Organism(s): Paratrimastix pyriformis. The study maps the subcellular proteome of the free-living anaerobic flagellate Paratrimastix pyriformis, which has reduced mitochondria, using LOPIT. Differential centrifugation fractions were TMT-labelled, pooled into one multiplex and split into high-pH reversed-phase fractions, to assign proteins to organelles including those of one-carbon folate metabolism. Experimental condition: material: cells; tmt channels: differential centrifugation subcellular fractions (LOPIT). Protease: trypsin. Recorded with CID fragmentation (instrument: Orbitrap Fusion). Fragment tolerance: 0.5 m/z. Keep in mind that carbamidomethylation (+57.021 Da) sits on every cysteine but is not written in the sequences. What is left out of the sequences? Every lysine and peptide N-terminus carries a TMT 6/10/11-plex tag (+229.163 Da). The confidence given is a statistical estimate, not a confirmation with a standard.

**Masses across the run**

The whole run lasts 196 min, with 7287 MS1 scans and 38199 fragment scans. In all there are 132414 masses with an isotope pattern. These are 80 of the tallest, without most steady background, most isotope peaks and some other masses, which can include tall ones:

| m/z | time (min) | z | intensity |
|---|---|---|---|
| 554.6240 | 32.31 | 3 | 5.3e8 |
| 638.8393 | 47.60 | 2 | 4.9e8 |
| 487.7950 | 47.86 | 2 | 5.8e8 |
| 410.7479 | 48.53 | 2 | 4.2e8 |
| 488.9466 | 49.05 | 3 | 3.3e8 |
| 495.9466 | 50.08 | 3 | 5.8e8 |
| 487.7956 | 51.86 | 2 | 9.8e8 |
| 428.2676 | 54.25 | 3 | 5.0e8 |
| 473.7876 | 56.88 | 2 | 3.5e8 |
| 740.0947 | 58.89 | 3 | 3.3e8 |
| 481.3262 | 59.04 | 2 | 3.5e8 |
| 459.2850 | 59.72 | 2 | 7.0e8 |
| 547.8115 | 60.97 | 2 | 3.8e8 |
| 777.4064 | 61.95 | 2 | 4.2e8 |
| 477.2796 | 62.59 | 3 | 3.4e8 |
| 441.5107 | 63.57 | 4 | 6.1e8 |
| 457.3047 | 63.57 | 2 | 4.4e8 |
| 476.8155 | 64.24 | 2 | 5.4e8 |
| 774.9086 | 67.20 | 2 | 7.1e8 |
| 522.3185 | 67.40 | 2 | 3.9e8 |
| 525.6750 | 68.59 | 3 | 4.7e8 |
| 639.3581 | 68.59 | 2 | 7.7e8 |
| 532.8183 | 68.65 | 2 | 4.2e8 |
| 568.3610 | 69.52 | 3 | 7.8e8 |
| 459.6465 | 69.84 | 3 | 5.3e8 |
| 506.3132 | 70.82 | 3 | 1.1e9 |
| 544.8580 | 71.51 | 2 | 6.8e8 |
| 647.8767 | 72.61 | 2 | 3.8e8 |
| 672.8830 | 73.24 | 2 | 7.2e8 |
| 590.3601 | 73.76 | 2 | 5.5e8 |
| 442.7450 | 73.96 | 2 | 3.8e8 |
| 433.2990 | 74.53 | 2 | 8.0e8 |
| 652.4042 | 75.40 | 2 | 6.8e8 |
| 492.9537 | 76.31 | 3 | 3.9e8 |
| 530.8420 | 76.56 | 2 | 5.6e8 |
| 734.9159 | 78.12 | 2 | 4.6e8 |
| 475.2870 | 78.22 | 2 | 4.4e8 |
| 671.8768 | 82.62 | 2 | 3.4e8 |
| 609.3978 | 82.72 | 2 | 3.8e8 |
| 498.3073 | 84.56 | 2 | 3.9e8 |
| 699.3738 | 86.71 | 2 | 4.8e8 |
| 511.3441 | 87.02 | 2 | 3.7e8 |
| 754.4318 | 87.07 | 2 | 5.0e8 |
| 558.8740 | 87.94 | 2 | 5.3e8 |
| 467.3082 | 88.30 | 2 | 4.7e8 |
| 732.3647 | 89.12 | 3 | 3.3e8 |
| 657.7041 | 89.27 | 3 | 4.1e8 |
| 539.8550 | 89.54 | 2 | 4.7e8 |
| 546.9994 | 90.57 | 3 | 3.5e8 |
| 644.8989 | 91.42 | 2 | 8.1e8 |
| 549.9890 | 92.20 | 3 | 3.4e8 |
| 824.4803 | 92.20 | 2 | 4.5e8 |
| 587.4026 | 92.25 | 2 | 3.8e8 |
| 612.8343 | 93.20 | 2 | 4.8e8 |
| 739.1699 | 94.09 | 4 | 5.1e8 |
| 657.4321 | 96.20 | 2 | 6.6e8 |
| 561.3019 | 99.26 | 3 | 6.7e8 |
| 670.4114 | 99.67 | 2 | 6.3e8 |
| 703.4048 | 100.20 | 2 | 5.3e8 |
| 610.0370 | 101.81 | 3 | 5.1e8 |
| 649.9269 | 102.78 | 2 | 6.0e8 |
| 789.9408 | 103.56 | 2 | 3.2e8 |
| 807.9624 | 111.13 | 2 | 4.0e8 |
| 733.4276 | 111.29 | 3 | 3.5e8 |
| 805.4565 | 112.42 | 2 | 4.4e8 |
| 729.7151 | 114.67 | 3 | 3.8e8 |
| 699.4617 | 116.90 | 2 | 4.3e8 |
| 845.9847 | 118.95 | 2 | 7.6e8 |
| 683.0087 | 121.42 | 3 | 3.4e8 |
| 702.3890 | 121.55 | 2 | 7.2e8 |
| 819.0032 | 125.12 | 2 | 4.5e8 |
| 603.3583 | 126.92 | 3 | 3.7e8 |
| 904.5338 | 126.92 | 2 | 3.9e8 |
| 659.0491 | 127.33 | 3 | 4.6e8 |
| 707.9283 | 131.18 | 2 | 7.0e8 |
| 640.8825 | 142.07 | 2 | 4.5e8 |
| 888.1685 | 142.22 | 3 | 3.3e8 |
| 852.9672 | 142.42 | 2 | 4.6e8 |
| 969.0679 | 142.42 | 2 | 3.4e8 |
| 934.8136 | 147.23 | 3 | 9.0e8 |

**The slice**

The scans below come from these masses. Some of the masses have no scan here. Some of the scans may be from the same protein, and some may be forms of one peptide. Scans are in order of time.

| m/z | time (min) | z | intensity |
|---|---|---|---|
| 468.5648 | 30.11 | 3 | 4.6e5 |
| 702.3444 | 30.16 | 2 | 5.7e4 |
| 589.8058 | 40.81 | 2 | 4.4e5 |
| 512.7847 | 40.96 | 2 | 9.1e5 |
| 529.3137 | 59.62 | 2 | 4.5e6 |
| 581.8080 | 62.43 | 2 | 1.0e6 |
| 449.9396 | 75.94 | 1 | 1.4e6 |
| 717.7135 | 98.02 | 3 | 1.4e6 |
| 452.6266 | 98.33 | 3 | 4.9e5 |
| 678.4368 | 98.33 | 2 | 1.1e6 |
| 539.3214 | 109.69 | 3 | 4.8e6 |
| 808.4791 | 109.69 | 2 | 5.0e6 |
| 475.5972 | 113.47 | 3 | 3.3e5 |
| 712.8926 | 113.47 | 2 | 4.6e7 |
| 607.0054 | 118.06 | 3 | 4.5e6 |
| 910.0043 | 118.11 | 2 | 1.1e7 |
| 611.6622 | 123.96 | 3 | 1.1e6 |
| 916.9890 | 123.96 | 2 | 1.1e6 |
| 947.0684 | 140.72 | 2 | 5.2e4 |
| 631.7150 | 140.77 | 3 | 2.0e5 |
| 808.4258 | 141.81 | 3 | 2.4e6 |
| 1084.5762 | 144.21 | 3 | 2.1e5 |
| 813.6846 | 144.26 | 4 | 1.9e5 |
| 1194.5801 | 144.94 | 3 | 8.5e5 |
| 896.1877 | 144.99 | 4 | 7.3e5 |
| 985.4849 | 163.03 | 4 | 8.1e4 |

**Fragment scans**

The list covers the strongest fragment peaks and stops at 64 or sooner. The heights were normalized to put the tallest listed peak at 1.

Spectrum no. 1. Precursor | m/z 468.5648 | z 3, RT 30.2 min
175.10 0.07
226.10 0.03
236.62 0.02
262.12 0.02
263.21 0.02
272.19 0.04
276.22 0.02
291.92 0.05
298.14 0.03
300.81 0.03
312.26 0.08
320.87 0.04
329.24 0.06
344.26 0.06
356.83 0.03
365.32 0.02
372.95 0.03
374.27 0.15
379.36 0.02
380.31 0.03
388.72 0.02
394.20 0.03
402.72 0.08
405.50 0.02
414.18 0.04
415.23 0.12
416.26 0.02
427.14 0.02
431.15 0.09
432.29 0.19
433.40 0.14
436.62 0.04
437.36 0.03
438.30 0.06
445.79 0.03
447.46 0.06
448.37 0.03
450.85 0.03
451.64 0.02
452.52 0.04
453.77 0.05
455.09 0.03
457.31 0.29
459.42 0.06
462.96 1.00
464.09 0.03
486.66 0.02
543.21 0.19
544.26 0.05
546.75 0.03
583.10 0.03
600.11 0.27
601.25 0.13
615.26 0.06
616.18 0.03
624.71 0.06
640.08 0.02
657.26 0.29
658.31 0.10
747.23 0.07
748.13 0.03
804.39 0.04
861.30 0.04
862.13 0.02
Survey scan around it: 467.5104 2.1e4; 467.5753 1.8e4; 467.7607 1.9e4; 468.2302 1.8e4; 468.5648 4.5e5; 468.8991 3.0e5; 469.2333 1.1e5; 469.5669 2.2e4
Candidates, best first:
1) NAQNFQCHR, probability 99%
From: Peptidyl-prolyl cis-trans isomerase 4 (PAPYR_2259, A0ABQ8UPY4)
Peak assignments:
175.10 y1
312.26 y2
344.26 b1
374.27 y5 2+
402.72 b5 2+
415.23 b2
416.26 b2 13C
431.15 y6 2+
462.96 precursor-H2O 3+
543.21 b3
544.26 b3 13C
600.11 y4
601.25 y4 13C
615.26 b8 2+
657.26 b4
658.31 b4 13C
747.23 y5
748.13 y5 13C
804.39 b5
861.30 y6
862.13 y6 13C

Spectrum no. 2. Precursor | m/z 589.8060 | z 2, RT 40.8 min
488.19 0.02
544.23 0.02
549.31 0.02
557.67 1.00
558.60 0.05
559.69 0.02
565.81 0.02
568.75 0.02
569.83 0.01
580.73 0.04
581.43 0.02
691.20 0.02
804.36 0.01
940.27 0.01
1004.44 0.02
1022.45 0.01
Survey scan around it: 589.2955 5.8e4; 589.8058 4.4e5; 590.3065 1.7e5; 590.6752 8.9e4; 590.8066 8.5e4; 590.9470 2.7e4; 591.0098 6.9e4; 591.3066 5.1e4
Candidates, best first:
1) NM(ox)AELAER, probability 90%
From: UTP--glucose-1-phosphate uridylyltransferase (PAPYR_4416, A0ABQ8UMH6)
Peak assignments:
488.19 y4
580.73 precursor-H2O 2+
691.20 b4
804.36 b5
1004.44 b7

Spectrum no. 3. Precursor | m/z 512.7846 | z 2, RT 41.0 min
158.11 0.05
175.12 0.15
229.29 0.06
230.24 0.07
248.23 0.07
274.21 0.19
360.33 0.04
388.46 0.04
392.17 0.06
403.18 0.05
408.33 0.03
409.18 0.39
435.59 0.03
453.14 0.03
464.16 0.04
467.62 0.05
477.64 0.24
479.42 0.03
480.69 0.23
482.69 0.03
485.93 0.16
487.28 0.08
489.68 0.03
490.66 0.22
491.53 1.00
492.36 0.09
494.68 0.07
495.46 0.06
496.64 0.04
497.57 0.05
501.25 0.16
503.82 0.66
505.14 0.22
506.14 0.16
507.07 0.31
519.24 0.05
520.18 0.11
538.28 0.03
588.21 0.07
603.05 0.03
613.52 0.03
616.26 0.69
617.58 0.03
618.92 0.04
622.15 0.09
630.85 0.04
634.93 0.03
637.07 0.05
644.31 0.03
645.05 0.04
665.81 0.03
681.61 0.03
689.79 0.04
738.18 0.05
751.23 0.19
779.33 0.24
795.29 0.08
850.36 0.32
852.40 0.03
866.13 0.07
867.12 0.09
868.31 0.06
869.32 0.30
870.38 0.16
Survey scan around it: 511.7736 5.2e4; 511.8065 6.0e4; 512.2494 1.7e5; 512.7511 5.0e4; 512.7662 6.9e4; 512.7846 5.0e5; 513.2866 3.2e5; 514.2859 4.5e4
Candidates, best first:
1) GTVEYAR, probability 99%
From: Peptidyl-prolyl cis-trans isomerase 4 (PAPYR_2259, A0ABQ8UPY4)
Peak assignments:
158.11 y1-NH3
175.12 y1
392.17 y3-NH3
409.18 y3
487.28 b3
503.82 precursor-H2O 2+
520.18 y4-H2O
538.28 y4
616.26 b4
779.33 b5
850.36 b6

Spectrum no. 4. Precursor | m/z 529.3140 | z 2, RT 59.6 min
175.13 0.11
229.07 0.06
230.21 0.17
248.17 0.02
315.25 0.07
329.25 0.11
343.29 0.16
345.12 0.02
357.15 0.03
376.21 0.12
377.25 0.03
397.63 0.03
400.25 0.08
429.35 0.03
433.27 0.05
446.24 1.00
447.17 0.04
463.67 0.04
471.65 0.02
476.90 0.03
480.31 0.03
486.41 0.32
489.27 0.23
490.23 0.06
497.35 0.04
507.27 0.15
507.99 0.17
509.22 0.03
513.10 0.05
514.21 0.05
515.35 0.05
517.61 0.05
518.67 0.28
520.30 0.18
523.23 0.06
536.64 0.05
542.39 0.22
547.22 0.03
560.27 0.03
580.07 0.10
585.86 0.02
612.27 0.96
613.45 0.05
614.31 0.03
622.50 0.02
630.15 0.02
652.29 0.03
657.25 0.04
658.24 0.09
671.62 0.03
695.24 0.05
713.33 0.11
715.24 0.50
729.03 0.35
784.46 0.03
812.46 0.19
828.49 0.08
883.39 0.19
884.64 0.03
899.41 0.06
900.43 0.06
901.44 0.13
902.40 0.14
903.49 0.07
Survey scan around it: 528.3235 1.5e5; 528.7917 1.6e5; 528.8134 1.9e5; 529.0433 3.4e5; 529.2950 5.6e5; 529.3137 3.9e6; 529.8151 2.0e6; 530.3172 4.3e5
Candidates, best first:
1) LGPDTVAR, probability 99%
From: UTP--glucose-1-phosphate uridylyltransferase (PAPYR_4416, A0ABQ8UMH6)
Peak assignments:
175.13 y1
229.07 y2-NH3
315.25 a1
343.29 b1
345.12 y3
400.25 b2
446.24 y4
447.17 y4 13C
497.35 b3
520.30 precursor-H2O 2+
612.27 b4
613.45 b4 13C
658.24 y6
713.33 b5
715.24 y7
784.46 a6
812.46 b6
883.39 b7

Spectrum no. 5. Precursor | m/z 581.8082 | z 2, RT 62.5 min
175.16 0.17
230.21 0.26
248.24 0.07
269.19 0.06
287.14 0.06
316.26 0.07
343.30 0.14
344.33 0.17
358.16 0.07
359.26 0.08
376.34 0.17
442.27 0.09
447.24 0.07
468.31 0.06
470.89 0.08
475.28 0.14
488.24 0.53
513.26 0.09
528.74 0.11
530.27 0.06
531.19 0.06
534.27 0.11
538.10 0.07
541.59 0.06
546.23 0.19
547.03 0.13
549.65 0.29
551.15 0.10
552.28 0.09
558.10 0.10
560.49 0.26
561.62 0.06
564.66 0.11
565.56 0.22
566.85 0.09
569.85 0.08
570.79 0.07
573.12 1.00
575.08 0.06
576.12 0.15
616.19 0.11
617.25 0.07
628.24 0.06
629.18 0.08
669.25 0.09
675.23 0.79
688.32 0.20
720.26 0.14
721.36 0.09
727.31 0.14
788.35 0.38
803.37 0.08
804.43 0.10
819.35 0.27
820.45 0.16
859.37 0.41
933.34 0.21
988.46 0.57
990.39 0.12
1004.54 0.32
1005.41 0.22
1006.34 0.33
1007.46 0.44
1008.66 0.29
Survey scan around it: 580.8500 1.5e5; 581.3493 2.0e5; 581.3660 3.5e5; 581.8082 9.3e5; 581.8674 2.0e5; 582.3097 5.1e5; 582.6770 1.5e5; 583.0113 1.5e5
Against scan 2, the neutral mass is about 16.00 Da lighter. Shared peaks include that scan's y4. Shifted by that mass: scan 2's b4 to 675.23, b5 to 788.35, b7 to 988.46.
Candidates, best first:
1) NMAELAER, probability 99%
From: UTP--glucose-1-phosphate uridylyltransferase (PAPYR_4416, A0ABQ8UMH6)
Peak assignments:
175.16 y1
287.14 y2-NH3
316.26 a1
358.16 y3-NH3
447.24 a2
475.28 b2
488.24 y4
546.23 b3
573.12 precursor-H2O 2+
675.23 b4
688.32 y6
788.35 b5
819.35 y7
820.45 y7 13C
859.37 b6
988.46 b7

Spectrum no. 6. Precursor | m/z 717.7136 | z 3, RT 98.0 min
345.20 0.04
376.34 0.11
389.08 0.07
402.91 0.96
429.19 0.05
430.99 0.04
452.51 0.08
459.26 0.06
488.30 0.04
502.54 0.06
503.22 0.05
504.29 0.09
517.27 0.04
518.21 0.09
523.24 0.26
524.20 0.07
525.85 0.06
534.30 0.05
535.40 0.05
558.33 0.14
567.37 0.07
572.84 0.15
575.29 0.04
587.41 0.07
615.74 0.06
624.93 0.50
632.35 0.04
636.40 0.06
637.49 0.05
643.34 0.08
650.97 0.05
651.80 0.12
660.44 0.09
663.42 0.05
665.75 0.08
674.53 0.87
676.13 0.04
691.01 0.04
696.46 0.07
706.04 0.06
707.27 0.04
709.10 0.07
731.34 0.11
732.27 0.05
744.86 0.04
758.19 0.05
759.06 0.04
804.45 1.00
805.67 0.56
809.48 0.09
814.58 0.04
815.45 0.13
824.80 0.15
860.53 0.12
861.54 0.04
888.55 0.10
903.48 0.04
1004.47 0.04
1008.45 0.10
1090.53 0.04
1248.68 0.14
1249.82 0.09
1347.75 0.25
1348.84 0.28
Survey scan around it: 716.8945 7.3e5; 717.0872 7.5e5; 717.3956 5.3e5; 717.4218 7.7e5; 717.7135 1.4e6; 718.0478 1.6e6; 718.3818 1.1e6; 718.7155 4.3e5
Candidates, best first:
1) TSVDVEGSEDVPALM(ox)K, probability 99%
From: YbjN domain-containing protein (PAPYR_1983, A0ABQ8UUJ3)
Peak assignments:
376.34 y1
402.91 y5 2+
452.51 y6 2+
517.27 b3
523.24 y2
524.20 y2 13C
558.33 b9-H2O 2+
567.37 b9 2+
624.93 b10 2+
632.35 b4
636.40 y3
674.53 b11 2+
731.34 b5
732.27 b5 13C
804.45 y5
860.53 b6
861.54 b6 13C
888.55 b15 2+
903.48 y6
1004.47 b8
1248.68 b10
1249.82 b10 13C
1347.75 b11

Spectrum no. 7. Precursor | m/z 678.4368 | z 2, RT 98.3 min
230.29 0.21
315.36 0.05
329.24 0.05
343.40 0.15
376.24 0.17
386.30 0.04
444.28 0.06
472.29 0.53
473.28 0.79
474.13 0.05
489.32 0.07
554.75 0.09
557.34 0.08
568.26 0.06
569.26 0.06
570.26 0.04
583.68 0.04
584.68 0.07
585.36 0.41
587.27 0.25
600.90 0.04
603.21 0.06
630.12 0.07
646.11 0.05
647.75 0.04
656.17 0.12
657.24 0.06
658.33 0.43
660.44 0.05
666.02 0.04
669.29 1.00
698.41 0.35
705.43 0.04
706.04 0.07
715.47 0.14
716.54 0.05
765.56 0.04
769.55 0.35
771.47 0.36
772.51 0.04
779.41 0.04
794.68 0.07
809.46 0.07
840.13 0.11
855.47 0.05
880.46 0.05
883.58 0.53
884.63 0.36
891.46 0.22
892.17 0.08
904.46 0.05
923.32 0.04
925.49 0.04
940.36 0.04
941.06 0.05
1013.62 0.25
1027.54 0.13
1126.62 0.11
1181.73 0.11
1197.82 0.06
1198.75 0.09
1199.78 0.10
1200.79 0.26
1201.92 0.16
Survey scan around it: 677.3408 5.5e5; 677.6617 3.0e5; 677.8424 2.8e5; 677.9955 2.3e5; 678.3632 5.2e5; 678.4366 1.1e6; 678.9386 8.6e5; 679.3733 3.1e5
Candidates, best first:
1) LEIIANPK, probability 99%
From: UTP--glucose-1-phosphate uridylyltransferase (PAPYR_4416, A0ABQ8UMH6)
Peak assignments:
315.36 a1
343.40 b1
376.24 y1
386.30 y5 2+
444.28 a2
472.29 b2
473.28 y2
474.13 y2 13C
557.34 a3
585.36 b3
587.27 y3
658.33 y4
669.29 precursor-H2O 2+
698.41 b4
769.55 b5
771.47 y5
772.51 y5 13C
883.58 b6
1013.62 y7

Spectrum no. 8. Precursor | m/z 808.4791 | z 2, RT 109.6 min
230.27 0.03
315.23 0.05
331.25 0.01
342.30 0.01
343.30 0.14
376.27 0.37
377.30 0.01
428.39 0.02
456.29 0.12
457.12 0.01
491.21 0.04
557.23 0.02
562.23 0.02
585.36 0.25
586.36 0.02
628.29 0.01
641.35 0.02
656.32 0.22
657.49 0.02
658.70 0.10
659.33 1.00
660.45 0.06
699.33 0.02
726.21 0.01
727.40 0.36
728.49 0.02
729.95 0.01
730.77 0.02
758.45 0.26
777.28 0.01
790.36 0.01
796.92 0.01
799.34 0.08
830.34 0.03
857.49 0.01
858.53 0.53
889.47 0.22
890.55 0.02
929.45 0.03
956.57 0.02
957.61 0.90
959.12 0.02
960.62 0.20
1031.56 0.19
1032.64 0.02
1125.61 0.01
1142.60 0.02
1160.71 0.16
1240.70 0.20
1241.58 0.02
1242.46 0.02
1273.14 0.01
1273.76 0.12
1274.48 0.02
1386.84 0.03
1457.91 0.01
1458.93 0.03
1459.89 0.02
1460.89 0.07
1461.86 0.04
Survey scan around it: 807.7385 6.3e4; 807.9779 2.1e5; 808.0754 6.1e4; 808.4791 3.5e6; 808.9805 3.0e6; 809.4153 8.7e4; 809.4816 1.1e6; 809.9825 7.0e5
Candidates, best first:
1) LIEAAMVPADK, probability 99%
From: UTP--glucose-1-phosphate uridylyltransferase (PAPYR_4416, A0ABQ8UMH6)
Peak assignments:
315.23 a1
343.30 b1
376.27 y1
377.30 y1 13C
428.39 a2
456.29 b2
457.12 b2 13C
491.21 y2
557.23 a3
585.36 b3
586.36 b3 13C
656.32 b4
657.49 b4 13C
659.33 y4
660.45 y4 13C
727.40 b5
728.49 b5 13C
758.45 y5
799.34 precursor-H2O 2+
858.53 b6
889.47 y6
890.55 y6 13C
957.61 b7
960.62 y7
1031.56 y8
1032.64 y8 13C
1125.61 b9
1142.60 y9-H2O
1160.71 y9
1240.70 b10
1241.58 b10 13C
1273.76 y10

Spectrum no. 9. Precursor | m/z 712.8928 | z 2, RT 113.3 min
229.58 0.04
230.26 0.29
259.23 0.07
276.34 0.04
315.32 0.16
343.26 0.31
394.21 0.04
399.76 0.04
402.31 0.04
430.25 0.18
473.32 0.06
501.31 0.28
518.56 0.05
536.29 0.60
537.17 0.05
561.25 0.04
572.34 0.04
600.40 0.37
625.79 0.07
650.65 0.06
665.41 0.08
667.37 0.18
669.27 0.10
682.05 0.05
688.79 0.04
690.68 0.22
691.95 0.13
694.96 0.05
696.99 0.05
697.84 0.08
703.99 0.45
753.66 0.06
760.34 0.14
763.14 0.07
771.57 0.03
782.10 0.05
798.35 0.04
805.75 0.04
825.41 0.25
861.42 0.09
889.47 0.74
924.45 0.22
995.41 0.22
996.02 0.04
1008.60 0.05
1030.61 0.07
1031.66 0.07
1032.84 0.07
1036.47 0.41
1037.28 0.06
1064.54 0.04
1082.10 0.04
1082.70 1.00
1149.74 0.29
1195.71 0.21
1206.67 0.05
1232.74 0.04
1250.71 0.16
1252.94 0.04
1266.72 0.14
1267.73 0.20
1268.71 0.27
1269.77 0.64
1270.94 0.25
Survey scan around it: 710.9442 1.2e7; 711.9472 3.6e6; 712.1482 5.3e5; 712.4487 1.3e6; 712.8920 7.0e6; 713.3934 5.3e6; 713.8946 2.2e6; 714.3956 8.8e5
Candidates, best first:
1) LSAVCEFITR, probability 99%
From: YbjN domain-containing protein (PAPYR_1983, A0ABQ8UUJ3)
Peak assignments:
259.23 y2-NH3
315.32 a1
343.26 b1
402.31 a2
430.25 b2
473.32 a3
501.31 b3
536.29 y4
537.17 y4 13C
572.34 a4
600.40 b4
665.41 y5
703.99 precursor-H2O 2+
760.34 b5
825.41 y6
861.42 a6
889.47 b6
924.45 y7
995.41 y8
1008.60 a7
1036.47 b7
1037.28 b7 13C
1064.54 y9-H2O
1082.70 y9
1149.74 b8
1232.74 b9-H2O
1250.71 b9

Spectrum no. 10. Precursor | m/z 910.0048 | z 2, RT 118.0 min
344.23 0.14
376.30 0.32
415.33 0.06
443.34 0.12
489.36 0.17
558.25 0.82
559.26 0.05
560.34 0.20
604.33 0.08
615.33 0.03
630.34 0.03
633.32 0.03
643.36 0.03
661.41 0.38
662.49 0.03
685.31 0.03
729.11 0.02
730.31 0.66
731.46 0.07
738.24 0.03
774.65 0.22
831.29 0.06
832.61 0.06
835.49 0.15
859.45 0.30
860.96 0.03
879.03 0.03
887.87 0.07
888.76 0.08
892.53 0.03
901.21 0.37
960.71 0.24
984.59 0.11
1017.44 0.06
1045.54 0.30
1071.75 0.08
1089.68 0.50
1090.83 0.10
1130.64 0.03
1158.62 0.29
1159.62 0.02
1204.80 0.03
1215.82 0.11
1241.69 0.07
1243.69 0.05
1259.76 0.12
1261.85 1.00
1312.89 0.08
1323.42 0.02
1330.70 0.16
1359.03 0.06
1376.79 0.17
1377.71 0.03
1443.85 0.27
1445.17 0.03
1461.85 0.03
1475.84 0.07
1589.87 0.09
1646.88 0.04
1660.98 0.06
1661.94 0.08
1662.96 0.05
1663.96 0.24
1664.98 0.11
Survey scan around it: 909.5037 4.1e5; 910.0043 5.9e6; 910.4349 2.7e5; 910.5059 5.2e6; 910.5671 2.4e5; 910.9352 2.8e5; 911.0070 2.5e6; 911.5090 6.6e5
Candidates, best first:
1) NVDGDEWITAIK, probability 99%
From: YbjN domain-containing protein (PAPYR_1983, A0ABQ8UUJ3)
Peak assignments:
344.23 b1
376.30 y1
415.33 a2
443.34 b2
489.36 y2
558.25 b3
559.26 b3 13C
560.34 y3
615.33 b4
661.41 y4
662.49 y4 13C
730.31 b5
731.46 b5 13C
774.65 y5
859.45 b6
901.21 precursor-H2O 2+
960.71 y6
1017.44 a7
1045.54 b7
1071.75 y7-H2O
1089.68 y7
1090.83 y7 13C
1130.64 a8
1158.62 b8
1159.62 b8 13C
1204.80 y8
1241.69 b9-H2O
1243.69 y9-H2O
1259.76 b9
1261.85 y9
1330.70 b10
1376.79 y10
1377.71 y10 13C
1443.85 b11
1475.84 y11

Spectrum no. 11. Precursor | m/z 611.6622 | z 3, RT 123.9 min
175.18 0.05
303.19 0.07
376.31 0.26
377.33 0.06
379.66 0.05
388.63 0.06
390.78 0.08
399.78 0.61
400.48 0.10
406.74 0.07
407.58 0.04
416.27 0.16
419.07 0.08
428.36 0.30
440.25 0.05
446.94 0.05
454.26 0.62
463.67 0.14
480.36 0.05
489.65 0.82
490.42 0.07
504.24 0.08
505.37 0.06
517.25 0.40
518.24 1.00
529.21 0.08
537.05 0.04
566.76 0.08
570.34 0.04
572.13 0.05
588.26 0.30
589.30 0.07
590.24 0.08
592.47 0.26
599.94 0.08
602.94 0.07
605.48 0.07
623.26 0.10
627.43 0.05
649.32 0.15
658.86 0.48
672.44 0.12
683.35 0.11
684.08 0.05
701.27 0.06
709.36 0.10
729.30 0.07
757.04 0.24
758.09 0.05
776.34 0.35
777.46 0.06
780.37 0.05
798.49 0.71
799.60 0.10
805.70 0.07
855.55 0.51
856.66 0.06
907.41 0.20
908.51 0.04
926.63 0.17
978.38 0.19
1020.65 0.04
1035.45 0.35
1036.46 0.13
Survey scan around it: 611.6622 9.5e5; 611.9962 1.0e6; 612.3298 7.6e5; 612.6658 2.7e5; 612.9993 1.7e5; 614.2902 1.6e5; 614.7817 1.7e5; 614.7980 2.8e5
Candidates, best first:
1) GMATWMAGPIATIQR, probability 99%
From: UTP--glucose-1-phosphate uridylyltransferase (PAPYR_4416, A0ABQ8UMH6)
Peak assignments:
175.18 y1
303.19 y2
399.78 y7 2+
416.27 y3
428.36 y8 2+
454.26 b6 2+
463.67 y9 2+
489.65 b7 2+
517.25 y4
518.24 b8 2+
529.21 y10 2+
566.76 b9 2+
570.34 y5-H2O
588.26 y5
589.30 y5 13C
590.24 b4
623.26 b10 2+
658.86 b11 2+
683.35 y6-H2O
709.36 b12 2+
757.04 b13-H2O 2+
776.34 b5
777.46 b5 13C
798.49 y7
799.60 y7 13C
855.55 y8
856.66 y8 13C
907.41 b6
926.63 y9
978.38 b7
1035.45 b8
1036.46 b8 13C

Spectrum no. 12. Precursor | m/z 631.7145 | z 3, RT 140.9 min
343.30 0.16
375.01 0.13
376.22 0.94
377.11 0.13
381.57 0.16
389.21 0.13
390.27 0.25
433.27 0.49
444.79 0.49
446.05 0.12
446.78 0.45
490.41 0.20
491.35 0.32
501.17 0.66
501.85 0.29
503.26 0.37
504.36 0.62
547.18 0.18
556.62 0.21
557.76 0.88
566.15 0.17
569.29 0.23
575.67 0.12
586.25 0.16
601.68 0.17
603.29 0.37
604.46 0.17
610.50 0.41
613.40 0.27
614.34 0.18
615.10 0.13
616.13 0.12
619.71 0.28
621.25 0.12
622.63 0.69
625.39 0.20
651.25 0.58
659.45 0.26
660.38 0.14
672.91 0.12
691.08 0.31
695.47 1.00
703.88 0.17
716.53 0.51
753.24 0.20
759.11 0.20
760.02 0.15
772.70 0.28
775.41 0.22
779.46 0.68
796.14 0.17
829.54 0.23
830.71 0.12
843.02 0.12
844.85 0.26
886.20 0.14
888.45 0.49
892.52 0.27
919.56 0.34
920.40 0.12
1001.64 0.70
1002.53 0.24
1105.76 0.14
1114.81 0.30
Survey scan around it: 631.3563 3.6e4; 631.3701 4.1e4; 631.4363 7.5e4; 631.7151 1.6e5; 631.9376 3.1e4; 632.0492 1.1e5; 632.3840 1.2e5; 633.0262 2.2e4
Candidates, best first:
1) AFLDVIIIQM(ox)QK, probability 99%
From: UTP--glucose-1-phosphate uridylyltransferase (PAPYR_4416, A0ABQ8UMH6)
Peak assignments:
376.22 y1
377.11 y1 13C
390.27 y4 2+
444.79 b6 2+
446.78 y5 2+
501.17 b7 2+
503.26 y6 2+
504.36 y2
557.76 b8 2+
651.25 y3
695.47 b10 2+
775.41 b5
779.46 y4
888.45 b6
892.52 y5
1001.64 b7
1002.53 b7 13C
1114.81 b8

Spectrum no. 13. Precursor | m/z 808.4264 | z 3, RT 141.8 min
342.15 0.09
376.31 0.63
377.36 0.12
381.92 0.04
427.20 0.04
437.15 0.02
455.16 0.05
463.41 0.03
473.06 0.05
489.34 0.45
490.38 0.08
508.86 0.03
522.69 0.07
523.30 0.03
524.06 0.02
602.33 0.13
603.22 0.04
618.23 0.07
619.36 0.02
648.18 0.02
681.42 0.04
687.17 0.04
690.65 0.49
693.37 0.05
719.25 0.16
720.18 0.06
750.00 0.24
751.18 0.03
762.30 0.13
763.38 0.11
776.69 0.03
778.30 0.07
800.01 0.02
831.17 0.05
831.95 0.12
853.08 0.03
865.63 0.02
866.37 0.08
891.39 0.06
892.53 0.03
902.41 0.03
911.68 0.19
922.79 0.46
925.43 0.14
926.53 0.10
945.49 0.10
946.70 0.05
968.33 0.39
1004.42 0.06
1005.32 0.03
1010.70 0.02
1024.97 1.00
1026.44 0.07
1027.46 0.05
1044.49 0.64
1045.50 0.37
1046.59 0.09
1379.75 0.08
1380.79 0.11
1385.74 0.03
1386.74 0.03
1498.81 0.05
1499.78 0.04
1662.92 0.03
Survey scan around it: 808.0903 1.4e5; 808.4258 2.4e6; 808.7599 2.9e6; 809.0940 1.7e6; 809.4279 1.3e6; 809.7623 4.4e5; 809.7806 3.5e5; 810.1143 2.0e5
Candidates, best first: no peptide assigned

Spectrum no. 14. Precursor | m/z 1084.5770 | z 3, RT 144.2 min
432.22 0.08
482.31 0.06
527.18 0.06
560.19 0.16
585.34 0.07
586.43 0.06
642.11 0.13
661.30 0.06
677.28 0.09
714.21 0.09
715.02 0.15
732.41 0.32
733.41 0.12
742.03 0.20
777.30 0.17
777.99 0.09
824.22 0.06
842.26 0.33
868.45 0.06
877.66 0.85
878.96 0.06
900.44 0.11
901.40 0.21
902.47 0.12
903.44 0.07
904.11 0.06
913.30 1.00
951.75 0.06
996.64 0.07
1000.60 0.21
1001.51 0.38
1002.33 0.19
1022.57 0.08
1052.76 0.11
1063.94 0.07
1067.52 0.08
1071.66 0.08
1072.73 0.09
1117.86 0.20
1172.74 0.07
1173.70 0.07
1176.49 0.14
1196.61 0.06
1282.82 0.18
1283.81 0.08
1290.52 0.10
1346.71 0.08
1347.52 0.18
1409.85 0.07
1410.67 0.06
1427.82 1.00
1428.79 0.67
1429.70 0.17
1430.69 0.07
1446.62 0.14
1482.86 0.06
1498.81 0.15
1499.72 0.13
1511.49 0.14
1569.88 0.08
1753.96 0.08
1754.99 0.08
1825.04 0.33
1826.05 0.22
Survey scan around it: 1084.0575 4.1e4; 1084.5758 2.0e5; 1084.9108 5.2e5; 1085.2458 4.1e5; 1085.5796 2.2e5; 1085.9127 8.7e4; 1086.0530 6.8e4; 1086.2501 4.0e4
Candidates, best first:
1) FVGQAPATPAIAEAEAAPSATAVDLLQAEGR, probability 99%
From: Polymorphic outer membrane protein (PAPYR_6115, A0ABQ8UFY3)
Peak assignments:
432.22 y4
560.19 y5
642.11 b11 2+
661.30 b4
732.41 b5
733.41 b5 13C
842.26 b15 2+
868.45 b16-H2O 2+
877.66 b16 2+
900.44 b7
901.40 y8
902.47 y8 13C
904.11 b17-H2O 2+
913.30 b17 2+
1000.60 y9
1001.51 b8
1002.33 b8 13C
1071.66 y10
1117.86 b22-H2O 2+ or y23-NH3 2+
1172.74 y11
1173.70 y11 13C
1176.49 b23 2+ or y24 2+
1282.82 b11
1283.81 b11 13C
1290.52 b25 2+
1346.71 b26 2+
1409.85 y14-H2O
1410.67 y14-H2O 13C
1427.82 y14
1428.79 y14 13C
1446.62 b28 2+
1482.86 b13
1498.81 y15
1499.72 y15 13C
1569.88 y16
1753.96 b16
1754.99 b16 13C
1825.04 b17
1826.05 b17 13C

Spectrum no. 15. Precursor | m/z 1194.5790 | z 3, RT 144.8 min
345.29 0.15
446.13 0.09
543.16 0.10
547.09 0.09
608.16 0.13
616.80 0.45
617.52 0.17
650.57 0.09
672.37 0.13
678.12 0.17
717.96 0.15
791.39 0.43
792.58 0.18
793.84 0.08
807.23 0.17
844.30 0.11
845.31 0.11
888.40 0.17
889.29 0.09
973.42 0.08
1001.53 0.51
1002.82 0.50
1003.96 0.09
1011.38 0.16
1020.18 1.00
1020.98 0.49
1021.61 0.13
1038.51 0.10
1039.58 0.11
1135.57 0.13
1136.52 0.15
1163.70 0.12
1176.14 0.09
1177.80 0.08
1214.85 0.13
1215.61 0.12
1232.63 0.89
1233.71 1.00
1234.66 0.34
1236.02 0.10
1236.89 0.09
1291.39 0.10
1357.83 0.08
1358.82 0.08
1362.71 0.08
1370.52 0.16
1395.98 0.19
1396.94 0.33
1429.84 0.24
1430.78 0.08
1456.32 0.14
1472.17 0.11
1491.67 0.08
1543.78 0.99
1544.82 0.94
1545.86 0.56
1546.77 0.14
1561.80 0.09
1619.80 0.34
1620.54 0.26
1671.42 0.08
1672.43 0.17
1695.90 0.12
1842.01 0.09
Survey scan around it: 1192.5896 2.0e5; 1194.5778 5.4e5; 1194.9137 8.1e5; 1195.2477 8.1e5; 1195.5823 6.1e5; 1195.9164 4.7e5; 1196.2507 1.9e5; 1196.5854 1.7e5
Candidates, best first:
1) TDTMLPLPTSAADPAECWYPPGHGDVLDGLR, probability 99%
From: UTP--glucose-1-phosphate uridylyltransferase (PAPYR_4416, A0ABQ8UMH6)
Peak assignments:
345.29 y3
446.13 b2
616.80 y12 2+
672.37 y6
791.39 b5
792.58 b5 13C
844.30 y8
888.40 b6
889.29 b6 13C
973.42 a7
1001.53 b7
1020.18 y18 2+
1038.51 y10
1135.57 y11
1232.63 y12
1233.71 y23-H2O 2+
1291.39 y24 2+
1357.83 b11
1358.82 b11 13C
1395.98 y26 2+
1543.78 b13
1544.82 b13 13C
1561.80 b27 2+

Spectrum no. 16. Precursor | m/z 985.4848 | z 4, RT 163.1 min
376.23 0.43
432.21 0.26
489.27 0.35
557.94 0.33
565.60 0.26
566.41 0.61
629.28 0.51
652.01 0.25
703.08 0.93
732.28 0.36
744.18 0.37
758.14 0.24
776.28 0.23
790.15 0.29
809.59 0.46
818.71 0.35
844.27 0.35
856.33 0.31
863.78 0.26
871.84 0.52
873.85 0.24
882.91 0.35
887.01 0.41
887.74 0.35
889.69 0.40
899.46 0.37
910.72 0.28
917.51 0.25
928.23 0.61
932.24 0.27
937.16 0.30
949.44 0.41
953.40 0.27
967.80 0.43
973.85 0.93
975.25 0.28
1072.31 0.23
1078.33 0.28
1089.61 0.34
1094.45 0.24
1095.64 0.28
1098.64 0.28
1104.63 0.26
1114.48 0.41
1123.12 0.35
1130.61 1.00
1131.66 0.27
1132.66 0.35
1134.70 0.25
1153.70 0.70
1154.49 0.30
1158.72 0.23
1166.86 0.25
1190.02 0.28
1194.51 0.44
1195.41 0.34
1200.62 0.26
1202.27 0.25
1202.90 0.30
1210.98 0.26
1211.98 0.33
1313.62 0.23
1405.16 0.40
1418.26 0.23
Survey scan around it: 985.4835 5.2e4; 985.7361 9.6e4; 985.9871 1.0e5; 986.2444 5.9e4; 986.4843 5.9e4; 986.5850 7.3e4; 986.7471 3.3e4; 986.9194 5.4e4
Candidates, best first:
1) TTTPSSWVDEAFGGQTQLAVLENFPTSSEPDIER, probability 60%
From: F-box domain-containing protein (PAPYR_4465, A0ABQ8UN40), if the peptide is right
Peak assignments:
432.21 b2
629.28 y5
1089.61 b8
1130.61 y10
1131.66 y10 13C
1153.70 b20 2+
1194.51 y22 2+
1405.16 b24 2+

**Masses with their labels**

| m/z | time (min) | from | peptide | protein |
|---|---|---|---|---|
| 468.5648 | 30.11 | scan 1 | NAQNFQCHR | Peptidyl-prolyl cis-trans isomerase 4 (A0ABQ8UPY4) |
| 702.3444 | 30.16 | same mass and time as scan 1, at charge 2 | NAQNFQCHR | Peptidyl-prolyl cis-trans isomerase 4 (A0ABQ8UPY4) |
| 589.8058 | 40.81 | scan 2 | NM(ox)AELAER | UTP--glucose-1-phosphate uridylyltransferase (A0ABQ8UMH6) |
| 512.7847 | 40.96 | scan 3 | GTVEYAR | Peptidyl-prolyl cis-trans isomerase 4 (A0ABQ8UPY4) |
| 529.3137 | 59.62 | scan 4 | LGPDTVAR | UTP--glucose-1-phosphate uridylyltransferase (A0ABQ8UMH6) |
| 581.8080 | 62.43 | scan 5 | NMAELAER | UTP--glucose-1-phosphate uridylyltransferase (A0ABQ8UMH6) |
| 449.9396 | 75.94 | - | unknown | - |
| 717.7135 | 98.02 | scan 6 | TSVDVEGSEDVPALM(ox)K | YbjN domain-containing protein (A0ABQ8UUJ3) |
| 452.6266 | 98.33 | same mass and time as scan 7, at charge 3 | LEIIANPK | UTP--glucose-1-phosphate uridylyltransferase (A0ABQ8UMH6) |
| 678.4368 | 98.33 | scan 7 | LEIIANPK | UTP--glucose-1-phosphate uridylyltransferase (A0ABQ8UMH6) |
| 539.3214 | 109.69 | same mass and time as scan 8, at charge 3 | LIEAAMVPADK | UTP--glucose-1-phosphate uridylyltransferase (A0ABQ8UMH6) |
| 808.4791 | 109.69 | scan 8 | LIEAAMVPADK | UTP--glucose-1-phosphate uridylyltransferase (A0ABQ8UMH6) |
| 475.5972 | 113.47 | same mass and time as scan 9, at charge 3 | LSAVCEFITR | YbjN domain-containing protein (A0ABQ8UUJ3) |
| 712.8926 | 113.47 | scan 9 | LSAVCEFITR | YbjN domain-containing protein (A0ABQ8UUJ3) |
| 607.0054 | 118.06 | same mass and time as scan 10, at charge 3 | NVDGDEWITAIK | YbjN domain-containing protein (A0ABQ8UUJ3) |
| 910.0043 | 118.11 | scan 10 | NVDGDEWITAIK | YbjN domain-containing protein (A0ABQ8UUJ3) |
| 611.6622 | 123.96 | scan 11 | GMATWMAGPIATIQR | UTP--glucose-1-phosphate uridylyltransferase (A0ABQ8UMH6) |
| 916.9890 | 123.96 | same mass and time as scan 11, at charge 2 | GMATWMAGPIATIQR | UTP--glucose-1-phosphate uridylyltransferase (A0ABQ8UMH6) |
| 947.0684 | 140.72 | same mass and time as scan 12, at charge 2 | AFLDVIIIQM(ox)QK | UTP--glucose-1-phosphate uridylyltransferase (A0ABQ8UMH6) |
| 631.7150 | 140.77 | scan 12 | AFLDVIIIQM(ox)QK | UTP--glucose-1-phosphate uridylyltransferase (A0ABQ8UMH6) |
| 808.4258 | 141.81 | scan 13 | unknown | - |
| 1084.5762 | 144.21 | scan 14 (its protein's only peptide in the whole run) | FVGQAPATPAIAEAEAAPSATAVDLLQAEGR | Polymorphic outer membrane protein (A0ABQ8UFY3) (rests on one peptide) |
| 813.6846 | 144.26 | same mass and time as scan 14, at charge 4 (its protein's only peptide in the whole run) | FVGQAPATPAIAEAEAAPSATAVDLLQAEGR | Polymorphic outer membrane protein (A0ABQ8UFY3) (rests on one peptide) |
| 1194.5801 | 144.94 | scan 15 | TDTMLPLPTSAADPAECWYPPGHGDVLDGLR | UTP--glucose-1-phosphate uridylyltransferase (A0ABQ8UMH6) |
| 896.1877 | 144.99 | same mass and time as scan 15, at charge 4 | TDTMLPLPTSAADPAECWYPPGHGDVLDGLR | UTP--glucose-1-phosphate uridylyltransferase (A0ABQ8UMH6) |
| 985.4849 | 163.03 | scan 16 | TTTPSSWVDEAFGGQTQLAVLENFPTSSEPDIER (uncertain) | F-box domain-containing protein (A0ABQ8UN40), if the peptide is right |

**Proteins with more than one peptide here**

- Scans 1 and 3: 2 peptides of Peptidyl-prolyl cis-trans isomerase 4 (PAPYR_2259, A0ABQ8UPY4). These scans cover residues 168-176 and 240-246 of its 377 residues.
- Scans 2, 4, 5, 7, 8, 11, 12 and 15: 7 peptides of UTP--glucose-1-phosphate uridylyltransferase (PAPYR_4416, A0ABQ8UMH6). These scans cover residues 105-116, 164-194, 263-273, 309-316, 808-822, 843-850 and 928-935 of its 969 residues.
- Scans 6, 9 and 10: 3 peptides of YbjN domain-containing protein (PAPYR_1983, A0ABQ8UUJ3). These scans cover residues 37-48, 71-80 and 103-118 of its 170 residues.